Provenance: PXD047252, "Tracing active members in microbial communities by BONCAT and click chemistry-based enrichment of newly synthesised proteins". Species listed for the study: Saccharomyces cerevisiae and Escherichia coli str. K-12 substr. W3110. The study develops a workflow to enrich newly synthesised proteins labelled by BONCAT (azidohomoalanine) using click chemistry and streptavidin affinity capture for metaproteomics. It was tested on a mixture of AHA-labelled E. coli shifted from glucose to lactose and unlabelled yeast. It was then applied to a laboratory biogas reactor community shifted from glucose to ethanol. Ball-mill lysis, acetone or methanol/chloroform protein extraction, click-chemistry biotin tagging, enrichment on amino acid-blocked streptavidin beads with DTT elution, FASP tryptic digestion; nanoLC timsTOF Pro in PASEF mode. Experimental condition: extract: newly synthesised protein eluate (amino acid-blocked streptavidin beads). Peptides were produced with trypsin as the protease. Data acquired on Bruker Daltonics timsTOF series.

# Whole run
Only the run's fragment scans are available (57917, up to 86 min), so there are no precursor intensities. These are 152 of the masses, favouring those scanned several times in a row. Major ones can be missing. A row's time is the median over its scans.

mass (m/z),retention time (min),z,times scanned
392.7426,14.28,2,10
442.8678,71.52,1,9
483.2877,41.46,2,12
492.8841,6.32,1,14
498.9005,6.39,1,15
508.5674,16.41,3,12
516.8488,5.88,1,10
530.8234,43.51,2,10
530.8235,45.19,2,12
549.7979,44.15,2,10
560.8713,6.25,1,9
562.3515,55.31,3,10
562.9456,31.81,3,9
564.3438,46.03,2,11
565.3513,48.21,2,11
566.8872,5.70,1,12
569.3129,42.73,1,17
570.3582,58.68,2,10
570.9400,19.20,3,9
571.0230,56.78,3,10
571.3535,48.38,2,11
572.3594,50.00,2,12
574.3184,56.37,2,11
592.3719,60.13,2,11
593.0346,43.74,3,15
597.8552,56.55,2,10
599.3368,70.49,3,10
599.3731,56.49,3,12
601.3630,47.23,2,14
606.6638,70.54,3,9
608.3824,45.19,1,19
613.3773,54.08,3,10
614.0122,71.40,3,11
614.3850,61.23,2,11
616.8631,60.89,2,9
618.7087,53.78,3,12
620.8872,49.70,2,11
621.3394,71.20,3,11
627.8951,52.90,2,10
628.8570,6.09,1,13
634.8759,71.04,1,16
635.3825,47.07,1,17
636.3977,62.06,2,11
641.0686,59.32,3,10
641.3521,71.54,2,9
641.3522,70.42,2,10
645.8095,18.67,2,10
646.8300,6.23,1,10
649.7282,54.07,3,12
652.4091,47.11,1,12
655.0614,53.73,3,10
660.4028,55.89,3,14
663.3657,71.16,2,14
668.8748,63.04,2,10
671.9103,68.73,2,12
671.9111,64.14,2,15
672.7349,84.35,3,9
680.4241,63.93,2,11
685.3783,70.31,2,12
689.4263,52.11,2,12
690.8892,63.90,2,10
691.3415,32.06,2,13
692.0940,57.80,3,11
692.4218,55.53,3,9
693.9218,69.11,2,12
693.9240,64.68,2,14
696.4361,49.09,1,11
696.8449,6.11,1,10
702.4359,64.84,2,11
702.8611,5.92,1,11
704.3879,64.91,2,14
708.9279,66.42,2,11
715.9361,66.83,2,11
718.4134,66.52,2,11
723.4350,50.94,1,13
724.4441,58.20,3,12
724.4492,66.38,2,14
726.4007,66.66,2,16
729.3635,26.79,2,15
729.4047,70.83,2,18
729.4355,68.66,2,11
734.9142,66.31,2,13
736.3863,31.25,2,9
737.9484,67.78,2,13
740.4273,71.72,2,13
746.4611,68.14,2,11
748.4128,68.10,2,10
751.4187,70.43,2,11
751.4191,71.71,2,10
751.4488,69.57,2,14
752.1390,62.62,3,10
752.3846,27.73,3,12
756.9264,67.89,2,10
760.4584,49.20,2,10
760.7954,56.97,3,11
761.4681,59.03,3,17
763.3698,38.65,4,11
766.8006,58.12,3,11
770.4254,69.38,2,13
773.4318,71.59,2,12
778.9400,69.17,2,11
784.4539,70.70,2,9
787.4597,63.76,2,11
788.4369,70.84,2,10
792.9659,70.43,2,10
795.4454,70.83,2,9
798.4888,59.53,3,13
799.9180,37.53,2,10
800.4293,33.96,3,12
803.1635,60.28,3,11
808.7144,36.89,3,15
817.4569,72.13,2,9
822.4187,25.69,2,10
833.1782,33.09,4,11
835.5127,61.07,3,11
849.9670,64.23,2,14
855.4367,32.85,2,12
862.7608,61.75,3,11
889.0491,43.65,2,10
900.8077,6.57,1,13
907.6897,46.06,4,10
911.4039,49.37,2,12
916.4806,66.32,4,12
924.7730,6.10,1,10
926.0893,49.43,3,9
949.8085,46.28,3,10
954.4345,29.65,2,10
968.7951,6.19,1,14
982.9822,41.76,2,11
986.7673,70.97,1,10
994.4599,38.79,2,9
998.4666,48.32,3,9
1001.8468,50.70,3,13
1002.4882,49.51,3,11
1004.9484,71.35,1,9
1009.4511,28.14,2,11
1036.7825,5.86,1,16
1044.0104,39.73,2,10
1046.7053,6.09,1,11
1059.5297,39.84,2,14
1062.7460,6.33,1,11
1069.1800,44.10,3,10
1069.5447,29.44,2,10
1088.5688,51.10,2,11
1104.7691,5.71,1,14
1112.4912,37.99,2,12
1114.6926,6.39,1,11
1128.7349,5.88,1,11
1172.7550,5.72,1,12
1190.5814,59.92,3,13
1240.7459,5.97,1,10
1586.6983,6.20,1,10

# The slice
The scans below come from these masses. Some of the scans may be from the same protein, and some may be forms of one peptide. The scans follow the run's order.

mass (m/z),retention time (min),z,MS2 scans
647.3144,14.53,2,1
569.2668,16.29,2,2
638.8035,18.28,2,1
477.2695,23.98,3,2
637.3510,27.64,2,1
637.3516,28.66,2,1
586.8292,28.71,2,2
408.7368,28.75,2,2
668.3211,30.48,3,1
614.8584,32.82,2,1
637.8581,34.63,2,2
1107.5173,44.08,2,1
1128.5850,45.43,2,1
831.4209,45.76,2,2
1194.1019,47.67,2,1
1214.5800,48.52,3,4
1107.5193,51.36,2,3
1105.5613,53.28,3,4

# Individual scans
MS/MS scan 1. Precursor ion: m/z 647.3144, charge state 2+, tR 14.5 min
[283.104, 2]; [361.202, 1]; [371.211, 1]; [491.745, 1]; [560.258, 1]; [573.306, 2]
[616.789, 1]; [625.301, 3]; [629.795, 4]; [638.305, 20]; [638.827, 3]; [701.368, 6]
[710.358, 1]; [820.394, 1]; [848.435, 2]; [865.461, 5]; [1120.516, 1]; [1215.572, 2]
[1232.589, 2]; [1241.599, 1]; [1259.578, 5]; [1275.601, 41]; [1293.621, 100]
Assignment: QGNEFGATTGRR
How sure: 0.60
Assignments: {"y8": 865.461, "b11 2+": 560.258, "y3-NH3": 371.211, "y5-NH3": 573.306, "y7-NH3": 701.368, "y8-NH3": 848.435, "b3-NH3": 283.104, "parent-H2O 2+": 638.305, "parent": 1293.621}

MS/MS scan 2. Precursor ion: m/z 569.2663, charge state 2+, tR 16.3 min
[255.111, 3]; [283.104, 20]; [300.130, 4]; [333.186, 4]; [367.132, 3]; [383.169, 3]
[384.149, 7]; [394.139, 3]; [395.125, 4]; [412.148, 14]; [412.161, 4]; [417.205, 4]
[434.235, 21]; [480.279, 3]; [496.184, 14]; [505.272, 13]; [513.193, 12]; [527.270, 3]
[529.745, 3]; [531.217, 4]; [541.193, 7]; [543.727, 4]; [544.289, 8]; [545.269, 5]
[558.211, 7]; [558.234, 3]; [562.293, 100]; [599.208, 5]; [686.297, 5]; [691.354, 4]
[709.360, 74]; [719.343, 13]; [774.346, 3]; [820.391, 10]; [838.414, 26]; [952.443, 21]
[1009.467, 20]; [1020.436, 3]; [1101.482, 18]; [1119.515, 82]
Assignment: QGNEFGATTGR
How sure: 0.99
Assignments: {"y3": 333.186, "y4": 434.235, "y5": 505.272, "y6": 562.293, "y7": 709.360, "y9": 952.443, "y10": 1009.467, "b3": 300.130, "y4-NH3": 417.205, "y6-NH3": 545.269, "y7-H2O": 691.354, "y8-H2O": 820.391, "b3-NH3": 283.104, "b4-NH3": 412.148, "b5-H2O": 558.234}

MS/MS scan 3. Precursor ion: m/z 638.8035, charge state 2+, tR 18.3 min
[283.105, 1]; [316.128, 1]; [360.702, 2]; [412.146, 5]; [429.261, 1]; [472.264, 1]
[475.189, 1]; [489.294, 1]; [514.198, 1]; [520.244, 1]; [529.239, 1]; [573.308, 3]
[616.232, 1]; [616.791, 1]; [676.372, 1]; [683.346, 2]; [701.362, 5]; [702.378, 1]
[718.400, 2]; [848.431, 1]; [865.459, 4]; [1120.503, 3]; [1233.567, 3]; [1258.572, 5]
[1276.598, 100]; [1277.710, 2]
Assignment: [Gln->pyro-Glu]-QGNEFGATTGRR
How sure: 0.90
Assignments: {"y4": 489.294, "y7": 718.400, "y8": 865.459, "b3": 283.105, "b4": 412.146, "b6": 616.232, "y4-NH3": 472.264, "y5-NH3": 573.308, "y7-NH3": 701.362, "y8-NH3": 848.431, "parent": 1276.598}

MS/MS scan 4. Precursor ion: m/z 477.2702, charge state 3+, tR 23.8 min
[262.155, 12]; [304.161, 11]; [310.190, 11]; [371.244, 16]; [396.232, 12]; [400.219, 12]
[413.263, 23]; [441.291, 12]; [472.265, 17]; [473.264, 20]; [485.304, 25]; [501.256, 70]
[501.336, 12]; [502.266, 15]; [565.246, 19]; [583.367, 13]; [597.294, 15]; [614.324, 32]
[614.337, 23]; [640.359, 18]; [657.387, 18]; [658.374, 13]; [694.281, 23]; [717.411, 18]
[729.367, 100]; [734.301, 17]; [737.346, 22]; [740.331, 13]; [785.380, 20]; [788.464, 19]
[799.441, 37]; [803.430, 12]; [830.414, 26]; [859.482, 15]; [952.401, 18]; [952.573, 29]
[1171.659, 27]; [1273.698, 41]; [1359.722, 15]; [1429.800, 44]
Assignment: RTGWLDTVAVRR
How sure: 0.90
Assignments: {"y11": 1273.698, "b4": 501.256, "b5": 614.337, "b6": 729.367, "b7": 830.414, "y3-NH3": 413.263, "y5-NH3": 583.367, "y7-NH3": 799.441, "a4": 473.264, "parent": 1429.800}

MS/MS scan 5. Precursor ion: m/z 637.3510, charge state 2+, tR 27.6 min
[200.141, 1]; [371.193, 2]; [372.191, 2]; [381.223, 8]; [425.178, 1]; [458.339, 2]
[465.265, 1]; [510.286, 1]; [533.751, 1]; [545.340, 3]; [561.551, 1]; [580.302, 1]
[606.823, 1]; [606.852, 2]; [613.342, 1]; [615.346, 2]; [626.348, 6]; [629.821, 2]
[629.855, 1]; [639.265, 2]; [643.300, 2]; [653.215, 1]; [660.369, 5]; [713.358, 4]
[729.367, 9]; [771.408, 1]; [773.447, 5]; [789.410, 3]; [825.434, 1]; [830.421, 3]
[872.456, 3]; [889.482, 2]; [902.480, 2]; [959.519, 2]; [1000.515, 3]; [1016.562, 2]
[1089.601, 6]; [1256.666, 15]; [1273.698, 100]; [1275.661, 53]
Assignment: RTGWLDTVAVR
How sure: 0.90
Assignments: {"y5": 545.340, "y6": 660.369, "y7": 773.447, "y8": 959.519, "y9": 1016.562, "b6": 729.367, "b7": 830.421, "b9": 1000.515, "parent": 1273.698}

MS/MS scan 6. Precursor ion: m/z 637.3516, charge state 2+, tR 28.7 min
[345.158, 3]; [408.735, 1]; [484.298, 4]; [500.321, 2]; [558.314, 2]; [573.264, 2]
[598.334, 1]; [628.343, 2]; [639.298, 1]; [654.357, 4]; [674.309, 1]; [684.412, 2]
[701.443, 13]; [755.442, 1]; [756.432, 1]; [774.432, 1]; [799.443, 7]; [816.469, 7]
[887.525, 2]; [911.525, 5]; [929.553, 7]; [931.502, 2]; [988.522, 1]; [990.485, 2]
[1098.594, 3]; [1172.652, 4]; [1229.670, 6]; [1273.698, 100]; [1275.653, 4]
Relative to scan 4, this peptide measures about 156.10 Da lighter. Shifted by that mass: that scan's b4 to 345.158 (b3 here), b6 to 573.264 (b5 here), b7 to 674.309 (b6 here).
Assignment: TGWLDTVAVRR
How sure: 0.99
Assignments: {"y6": 701.443, "y7": 816.469, "y7 2+": 408.735, "y8": 929.553, "y9 2+": 558.314, "y10": 1172.652, "b3": 345.158, "b5": 573.264, "b6": 674.309, "y4-NH3": 484.298, "y6-NH3": 684.412, "y7-NH3": 799.443, "y8-H2O": 911.525, "y9-NH3": 1098.594, "parent-H2O 2+": 628.343, "parent": 1273.698}

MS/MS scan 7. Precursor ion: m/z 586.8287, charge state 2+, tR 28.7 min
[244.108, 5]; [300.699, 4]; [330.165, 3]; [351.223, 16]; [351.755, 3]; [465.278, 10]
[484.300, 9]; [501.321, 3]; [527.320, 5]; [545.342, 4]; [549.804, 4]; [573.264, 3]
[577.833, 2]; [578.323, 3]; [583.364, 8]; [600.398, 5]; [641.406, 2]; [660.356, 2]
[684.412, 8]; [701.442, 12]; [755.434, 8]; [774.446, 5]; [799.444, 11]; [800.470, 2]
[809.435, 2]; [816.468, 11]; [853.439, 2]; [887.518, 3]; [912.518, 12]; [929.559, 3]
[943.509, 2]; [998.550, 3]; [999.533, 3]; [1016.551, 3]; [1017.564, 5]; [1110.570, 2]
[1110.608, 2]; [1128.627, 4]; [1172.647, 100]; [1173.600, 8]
Against scan 6, the neutral mass is about 101.05 Da lighter. The peaks in common include that scan's y6, y7 and y8. Moved by the same mass: that scan's b3 to 244.108 (b2 here), b6 to 573.264 (b5 here).
Assignment: GWLDTVAVRR
How sure: 0.99
Assignments: {"y4": 501.321, "y5": 600.398, "y5 2+": 300.699, "y6": 701.442, "y6 2+": 351.223, "y7": 816.468, "y8": 929.559, "y8 2+": 465.278, "b2": 244.108, "b5": 573.264, "b9": 998.550, "y4-NH3": 484.300, "y5-NH3": 583.364, "y6-NH3": 684.412, "y7-NH3": 799.444, "y8-NH3": 912.518, "y9-NH3 2+": 549.804, "parent-H2O 2+": 577.833, "parent-NH3 2+": 578.323, "parent": 1172.647, "int LDT": 330.165}

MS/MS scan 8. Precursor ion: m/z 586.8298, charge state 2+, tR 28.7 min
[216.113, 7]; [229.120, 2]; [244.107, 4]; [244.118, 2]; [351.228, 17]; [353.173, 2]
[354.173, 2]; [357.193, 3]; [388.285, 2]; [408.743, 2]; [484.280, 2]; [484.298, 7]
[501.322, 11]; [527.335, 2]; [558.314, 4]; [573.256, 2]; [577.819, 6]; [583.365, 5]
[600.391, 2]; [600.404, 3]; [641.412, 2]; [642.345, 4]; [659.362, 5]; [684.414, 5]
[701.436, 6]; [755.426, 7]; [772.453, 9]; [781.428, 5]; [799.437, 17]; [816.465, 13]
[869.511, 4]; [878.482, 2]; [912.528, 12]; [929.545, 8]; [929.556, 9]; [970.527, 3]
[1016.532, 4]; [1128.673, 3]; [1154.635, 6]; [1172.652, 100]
Same precursor as scan 7 and at about the same time. Recurring here: scan 7's b2, b5, y4, y5, y6, y6 2+, y7 and y8.
Assignment: GWLDTVAVRR
How sure: 0.99
Assignments: {"y4": 501.322, "y5": 600.391, "y6": 701.436, "y6 2+": 351.228, "y7": 816.465, "y7 2+": 408.743, "y8": 929.556, "y9 2+": 558.314, "b2": 244.107, "b3": 357.193, "b5": 573.256, "y4-NH3": 484.298, "y5-NH3": 583.365, "y6-NH3": 684.414, "y7-NH3": 799.437, "y8-NH3": 912.528, "a2": 216.113, "parent-H2O 2+": 577.819, "parent": 1172.652}

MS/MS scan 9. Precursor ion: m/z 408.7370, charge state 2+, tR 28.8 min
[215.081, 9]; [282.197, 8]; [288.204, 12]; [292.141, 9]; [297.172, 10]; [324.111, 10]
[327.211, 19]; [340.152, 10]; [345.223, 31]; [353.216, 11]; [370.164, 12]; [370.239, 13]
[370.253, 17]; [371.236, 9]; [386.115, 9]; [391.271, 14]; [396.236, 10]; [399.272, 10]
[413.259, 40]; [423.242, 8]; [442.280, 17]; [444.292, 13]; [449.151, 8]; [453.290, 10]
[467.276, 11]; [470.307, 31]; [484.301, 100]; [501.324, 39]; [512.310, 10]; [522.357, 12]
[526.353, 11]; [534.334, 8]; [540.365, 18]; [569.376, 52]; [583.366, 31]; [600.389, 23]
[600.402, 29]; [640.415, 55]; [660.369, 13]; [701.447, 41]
Against scan 7, the neutral mass is about 356.18 Da lighter. The peaks in common include scan 7's y4, y5 and y6.
Assignment: DTVAVRR
How sure: 0.95
Assignments: {"y4": 501.324, "y5": 600.389, "y6": 701.447, "y3-NH3": 413.259, "y4-NH3": 484.301, "y5-NH3": 583.366, "int AVR": 327.211}

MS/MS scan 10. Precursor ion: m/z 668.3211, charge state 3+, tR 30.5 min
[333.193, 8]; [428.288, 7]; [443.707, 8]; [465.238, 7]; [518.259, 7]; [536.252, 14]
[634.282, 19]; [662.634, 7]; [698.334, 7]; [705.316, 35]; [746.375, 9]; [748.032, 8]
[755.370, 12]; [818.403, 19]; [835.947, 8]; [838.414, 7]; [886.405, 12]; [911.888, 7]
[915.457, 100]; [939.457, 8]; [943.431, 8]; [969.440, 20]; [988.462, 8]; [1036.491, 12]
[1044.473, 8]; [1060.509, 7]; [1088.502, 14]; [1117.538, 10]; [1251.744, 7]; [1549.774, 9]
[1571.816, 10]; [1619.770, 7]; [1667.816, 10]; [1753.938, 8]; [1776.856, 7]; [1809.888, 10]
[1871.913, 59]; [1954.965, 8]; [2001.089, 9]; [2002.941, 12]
Assignment: MPDGREVTTTPLAADDWK
How sure: 0.90
Assignments: {"y2": 333.193, "y5": 634.282, "y6": 705.316, "y7": 818.403, "y8": 915.457, "y17": 1871.913, "b8": 886.405, "b8 2+": 443.707, "b10": 1088.502, "b9-H2O": 969.440, "a10": 1060.509, "parent": 2002.941}

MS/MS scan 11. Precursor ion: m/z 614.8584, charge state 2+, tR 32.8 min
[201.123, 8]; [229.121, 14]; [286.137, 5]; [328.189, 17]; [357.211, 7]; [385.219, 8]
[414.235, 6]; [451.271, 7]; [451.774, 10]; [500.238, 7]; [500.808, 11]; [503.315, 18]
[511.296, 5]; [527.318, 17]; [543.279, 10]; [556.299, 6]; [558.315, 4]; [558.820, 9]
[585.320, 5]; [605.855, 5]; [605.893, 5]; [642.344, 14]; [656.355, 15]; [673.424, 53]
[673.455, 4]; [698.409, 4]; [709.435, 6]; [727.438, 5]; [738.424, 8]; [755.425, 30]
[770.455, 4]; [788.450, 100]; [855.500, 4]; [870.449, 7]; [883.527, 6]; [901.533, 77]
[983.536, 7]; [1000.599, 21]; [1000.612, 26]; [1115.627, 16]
Assignment: LDVLDGLKEVK
How sure: 0.99
Assignments: {"y4": 503.315, "y6": 673.424, "y7": 788.450, "y8": 901.533, "y8 2+": 451.271, "y9": 1000.599, "y9 2+": 500.808, "y10": 1115.627, "y10 2+": 558.315, "b2": 229.121, "b3": 328.189, "b5": 556.299, "b9": 983.536, "y3-H2O": 357.211, "y7-H2O": 770.455, "y8-H2O": 883.527, "a2": 201.123, "parent-H2O 2+": 605.855, "int LDG": 286.137, "int DGLK": 414.235}

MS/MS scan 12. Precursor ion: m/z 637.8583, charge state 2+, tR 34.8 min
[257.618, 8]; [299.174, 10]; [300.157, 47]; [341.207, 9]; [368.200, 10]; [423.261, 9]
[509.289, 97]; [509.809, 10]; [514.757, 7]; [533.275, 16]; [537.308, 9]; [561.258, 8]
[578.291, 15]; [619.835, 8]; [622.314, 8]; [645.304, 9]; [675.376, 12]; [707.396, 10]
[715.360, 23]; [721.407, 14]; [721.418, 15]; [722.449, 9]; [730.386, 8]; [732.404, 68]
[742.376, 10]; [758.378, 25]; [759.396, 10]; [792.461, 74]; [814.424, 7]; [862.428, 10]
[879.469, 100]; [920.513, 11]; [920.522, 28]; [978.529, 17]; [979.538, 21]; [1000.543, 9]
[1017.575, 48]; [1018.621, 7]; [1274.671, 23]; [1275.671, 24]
Assignment: SGLPQAALNYIK
How sure: 0.99
Assignments: {"y3": 423.261, "y4": 537.308, "y6": 721.418, "y7": 792.461, "y8": 920.522, "y9": 1017.575, "y9 2+": 509.289, "y9-NH3": 1000.543, "int ALN": 299.174}

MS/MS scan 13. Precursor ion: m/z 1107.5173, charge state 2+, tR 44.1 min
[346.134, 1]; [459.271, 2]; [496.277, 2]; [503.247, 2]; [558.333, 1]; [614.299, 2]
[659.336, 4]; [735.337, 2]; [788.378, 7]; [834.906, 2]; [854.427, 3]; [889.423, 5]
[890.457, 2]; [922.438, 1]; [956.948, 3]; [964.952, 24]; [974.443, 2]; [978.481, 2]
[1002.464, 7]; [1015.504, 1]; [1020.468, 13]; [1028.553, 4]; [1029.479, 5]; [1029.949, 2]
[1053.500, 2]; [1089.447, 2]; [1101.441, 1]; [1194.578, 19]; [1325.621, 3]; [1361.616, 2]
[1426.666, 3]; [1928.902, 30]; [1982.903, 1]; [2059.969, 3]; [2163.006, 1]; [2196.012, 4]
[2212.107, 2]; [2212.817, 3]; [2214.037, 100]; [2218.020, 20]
Assignment: GVEPIYETMPGWSESTFGVK
How sure: 0.90
Assignments: {"y8": 854.427, "y11": 1194.578, "y12": 1325.621, "y13": 1426.666, "y17": 1928.902, "y17 2+": 964.952, "y18 2+": 1029.479, "b5": 496.277, "b6": 659.336, "b7": 788.378, "b8": 889.423, "b9": 1020.468, "b9-H2O": 1002.464, "parent": 2214.037, "int EPIY": 503.247, "int PIYETM": 735.337}

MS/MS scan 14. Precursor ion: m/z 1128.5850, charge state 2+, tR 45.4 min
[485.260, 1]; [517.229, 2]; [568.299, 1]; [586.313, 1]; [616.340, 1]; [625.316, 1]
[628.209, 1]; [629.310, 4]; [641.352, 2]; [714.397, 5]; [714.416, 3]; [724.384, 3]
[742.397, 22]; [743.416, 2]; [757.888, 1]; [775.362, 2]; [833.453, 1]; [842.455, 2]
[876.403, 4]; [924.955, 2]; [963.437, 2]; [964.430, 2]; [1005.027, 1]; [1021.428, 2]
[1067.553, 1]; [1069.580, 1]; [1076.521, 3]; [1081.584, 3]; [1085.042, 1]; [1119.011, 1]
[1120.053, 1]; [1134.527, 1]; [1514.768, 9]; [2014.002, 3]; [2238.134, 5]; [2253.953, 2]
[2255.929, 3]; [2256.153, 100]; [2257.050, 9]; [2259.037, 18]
Assignment: IEELTGVPIDIISTGPDRTET
How sure: 0.90
Assignments: {"y7": 775.362, "y8": 876.403, "y9": 963.437, "y10": 1076.521, "y14": 1514.768, "y14 2+": 757.888, "b4": 485.260, "b5": 586.313, "b7": 742.397, "b10": 1067.553, "b5-H2O": 568.299, "b6-H2O": 625.316, "b7-H2O": 724.384, "parent": 2256.153}

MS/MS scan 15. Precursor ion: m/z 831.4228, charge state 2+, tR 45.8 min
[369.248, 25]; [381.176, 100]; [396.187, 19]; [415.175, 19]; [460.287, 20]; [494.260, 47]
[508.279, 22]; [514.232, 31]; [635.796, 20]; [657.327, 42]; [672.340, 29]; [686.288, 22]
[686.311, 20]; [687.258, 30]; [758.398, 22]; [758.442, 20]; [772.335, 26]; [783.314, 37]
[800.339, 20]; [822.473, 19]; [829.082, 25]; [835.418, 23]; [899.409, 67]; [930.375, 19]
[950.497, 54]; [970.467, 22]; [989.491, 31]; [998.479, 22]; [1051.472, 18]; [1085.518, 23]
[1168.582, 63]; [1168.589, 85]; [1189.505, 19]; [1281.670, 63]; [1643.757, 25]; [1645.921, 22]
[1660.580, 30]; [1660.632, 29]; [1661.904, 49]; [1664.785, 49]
Assignment: AVVVIDENDNVIFSQ
How sure: 0.60
Assignments: {"y3": 381.176, "y4": 494.260, "b4": 369.248, "b11": 1168.582, "b12": 1281.670}

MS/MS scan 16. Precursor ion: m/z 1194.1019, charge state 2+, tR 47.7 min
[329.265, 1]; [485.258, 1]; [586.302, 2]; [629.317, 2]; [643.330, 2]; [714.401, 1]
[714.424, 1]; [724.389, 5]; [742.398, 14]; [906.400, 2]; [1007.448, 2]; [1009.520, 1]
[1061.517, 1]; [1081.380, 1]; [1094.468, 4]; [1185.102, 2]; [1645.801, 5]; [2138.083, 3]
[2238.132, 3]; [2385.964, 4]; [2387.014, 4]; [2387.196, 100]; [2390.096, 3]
Compared with scan 14, the neutral mass is about 131.03 Da heavier. Recurring here: scan 14's b4, b5 and b7. Moved by the same mass: that scan's y7 to 906.400 (y8 here), y8 to 1007.448 (y9 here), y9 to 1094.468 (y10 here), y14 to 1645.801 (y15 here).
Assignment: IEELTGVPIDIISTGPDRTETM
How sure: 0.90
Assignments: {"y8": 906.400, "y9": 1007.448, "y10": 1094.468, "y15": 1645.801, "b4": 485.258, "b5": 586.302, "b6": 643.330, "b7": 742.398, "b21": 2238.132, "b7-H2O": 724.389, "a7": 714.401, "parent-H2O 2+": 1185.102, "parent": 2387.196}

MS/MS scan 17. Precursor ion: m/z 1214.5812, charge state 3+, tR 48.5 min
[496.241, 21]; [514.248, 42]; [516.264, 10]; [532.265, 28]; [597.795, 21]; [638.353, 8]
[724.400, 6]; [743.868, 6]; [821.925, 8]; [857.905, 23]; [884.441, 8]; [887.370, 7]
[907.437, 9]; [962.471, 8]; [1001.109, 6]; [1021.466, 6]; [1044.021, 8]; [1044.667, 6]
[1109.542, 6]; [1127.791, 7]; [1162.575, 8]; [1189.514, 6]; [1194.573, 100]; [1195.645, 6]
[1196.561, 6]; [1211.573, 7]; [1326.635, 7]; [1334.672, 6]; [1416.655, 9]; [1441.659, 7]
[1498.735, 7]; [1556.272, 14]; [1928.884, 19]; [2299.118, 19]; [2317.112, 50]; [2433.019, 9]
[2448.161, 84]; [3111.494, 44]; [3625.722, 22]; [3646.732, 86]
Relative to scan 13, this peptide measures about 1427.70 Da heavier. Shared peaks include that scan's y11 and y17. Shifted by that mass: scan 13's b8 to 2317.112 (b21 here), b9 to 2448.161 (b22 here).
Assignment: EVTTTPLAADDWKGVEPIYETMPGWSESTFGVK
How sure: 0.60
Assignments: {"y6": 638.353, "y11": 1194.573, "y11 2+": 597.795, "y17": 1928.884, "b5": 532.265, "b18 2+": 962.471, "b19 2+": 1044.021, "b21": 2317.112, "b22": 2448.161, "y16-H2O 2+": 907.437, "y21-H2O 2+": 1162.575, "y26-H2O 2+": 1441.659, "b5-H2O": 514.248, "b7-H2O": 724.400, "b21-H2O": 2299.118}

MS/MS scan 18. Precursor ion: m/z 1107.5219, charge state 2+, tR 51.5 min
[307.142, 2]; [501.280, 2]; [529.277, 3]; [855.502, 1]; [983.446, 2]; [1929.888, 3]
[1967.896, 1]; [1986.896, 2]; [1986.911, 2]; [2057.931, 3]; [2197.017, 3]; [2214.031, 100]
Assignment: VGAGPFPTELFDETGEFLC[Carbamidomethyl]K
How sure: 0.90
Assignments: {"y2": 307.142, "y8": 983.446, "y16": 1929.888, "y17": 1986.911, "y18": 2057.931, "b6": 529.277, "a6": 501.280, "parent": 2214.031}

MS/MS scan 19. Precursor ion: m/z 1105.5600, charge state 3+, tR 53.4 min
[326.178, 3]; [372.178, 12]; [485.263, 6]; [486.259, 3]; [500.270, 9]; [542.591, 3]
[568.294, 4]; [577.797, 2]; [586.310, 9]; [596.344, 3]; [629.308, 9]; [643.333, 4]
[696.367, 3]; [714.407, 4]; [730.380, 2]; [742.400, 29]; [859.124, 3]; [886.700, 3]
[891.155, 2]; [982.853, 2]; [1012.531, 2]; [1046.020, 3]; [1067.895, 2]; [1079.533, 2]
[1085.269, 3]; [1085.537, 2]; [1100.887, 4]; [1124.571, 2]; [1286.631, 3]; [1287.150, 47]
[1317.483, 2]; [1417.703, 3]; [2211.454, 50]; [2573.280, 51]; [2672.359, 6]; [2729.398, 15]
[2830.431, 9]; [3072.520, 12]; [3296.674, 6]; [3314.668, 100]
Against scan 16, this peptide measures about 927.47 Da heavier. Recurring here: that scan's b4, b5, b6 and b7. Moved by the same mass: scan 16's y15 to 2573.280 (y23 here).
Assignment: IEELTGVPIDIISTGPDRTETMILRDPFDA
How sure: 0.60
Assignments: {"y20 2+": 1124.571, "y23": 2573.280, "y23 2+": 1287.150, "y24": 2672.359, "y25": 2729.398, "y26": 2830.431, "b3": 372.178, "b4": 485.263, "b5": 586.310, "b6": 643.333, "b7": 742.400, "b5-H2O": 568.294, "a7": 714.407}

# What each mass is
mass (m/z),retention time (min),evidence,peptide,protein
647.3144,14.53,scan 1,QGNEFGATTGRR (uncertain),"purA, if the peptide is right"
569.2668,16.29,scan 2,QGNEFGATTGR,purA
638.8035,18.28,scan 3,[Gln->pyro-Glu]-QGNEFGATTGRR,purA
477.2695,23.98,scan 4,RTGWLDTVAVRR,purA
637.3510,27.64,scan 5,RTGWLDTVAVR,purA
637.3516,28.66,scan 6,TGWLDTVAVRR,purA
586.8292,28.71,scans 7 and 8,GWLDTVAVRR,purA
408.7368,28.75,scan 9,DTVAVRR,purA
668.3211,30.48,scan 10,MPDGREVTTTPLAADDWK,purA
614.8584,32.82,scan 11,LDVLDGLKEVK,purA
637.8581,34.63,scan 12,SGLPQAALNYIK,purA
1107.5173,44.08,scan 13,GVEPIYETMPGWSESTFGVK,purA
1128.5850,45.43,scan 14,IEELTGVPIDIISTGPDRTET,purA
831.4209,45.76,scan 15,AVVVIDENDNVIFSQ (uncertain),"tpx, if the peptide is right"
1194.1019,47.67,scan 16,IEELTGVPIDIISTGPDRTETM,purA
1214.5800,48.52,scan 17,EVTTTPLAADDWKGVEPIYETMPGWSESTFGVK (uncertain),"purA, if the peptide is right"
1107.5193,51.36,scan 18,VGAGPFPTELFDETGEFLC[Carbamidomethyl]K,purA
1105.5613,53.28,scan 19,IEELTGVPIDIISTGPDRTETMILRDPFDA (uncertain),"purA, if the peptide is right"

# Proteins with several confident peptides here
- Scans 2, 3, 4, 5, 6, 7, 8, 9, 10, 11, 12, 13, 14, 16 and 18: 14 peptides of Adenylosuccinate synthetase (purA, P0A7D6). These scans cover residues 274-305, 307-318, 333-343, 350-387, 390-401 and 403-424 of its 432 residues. Scans 1, 17 and 19 may belong here too.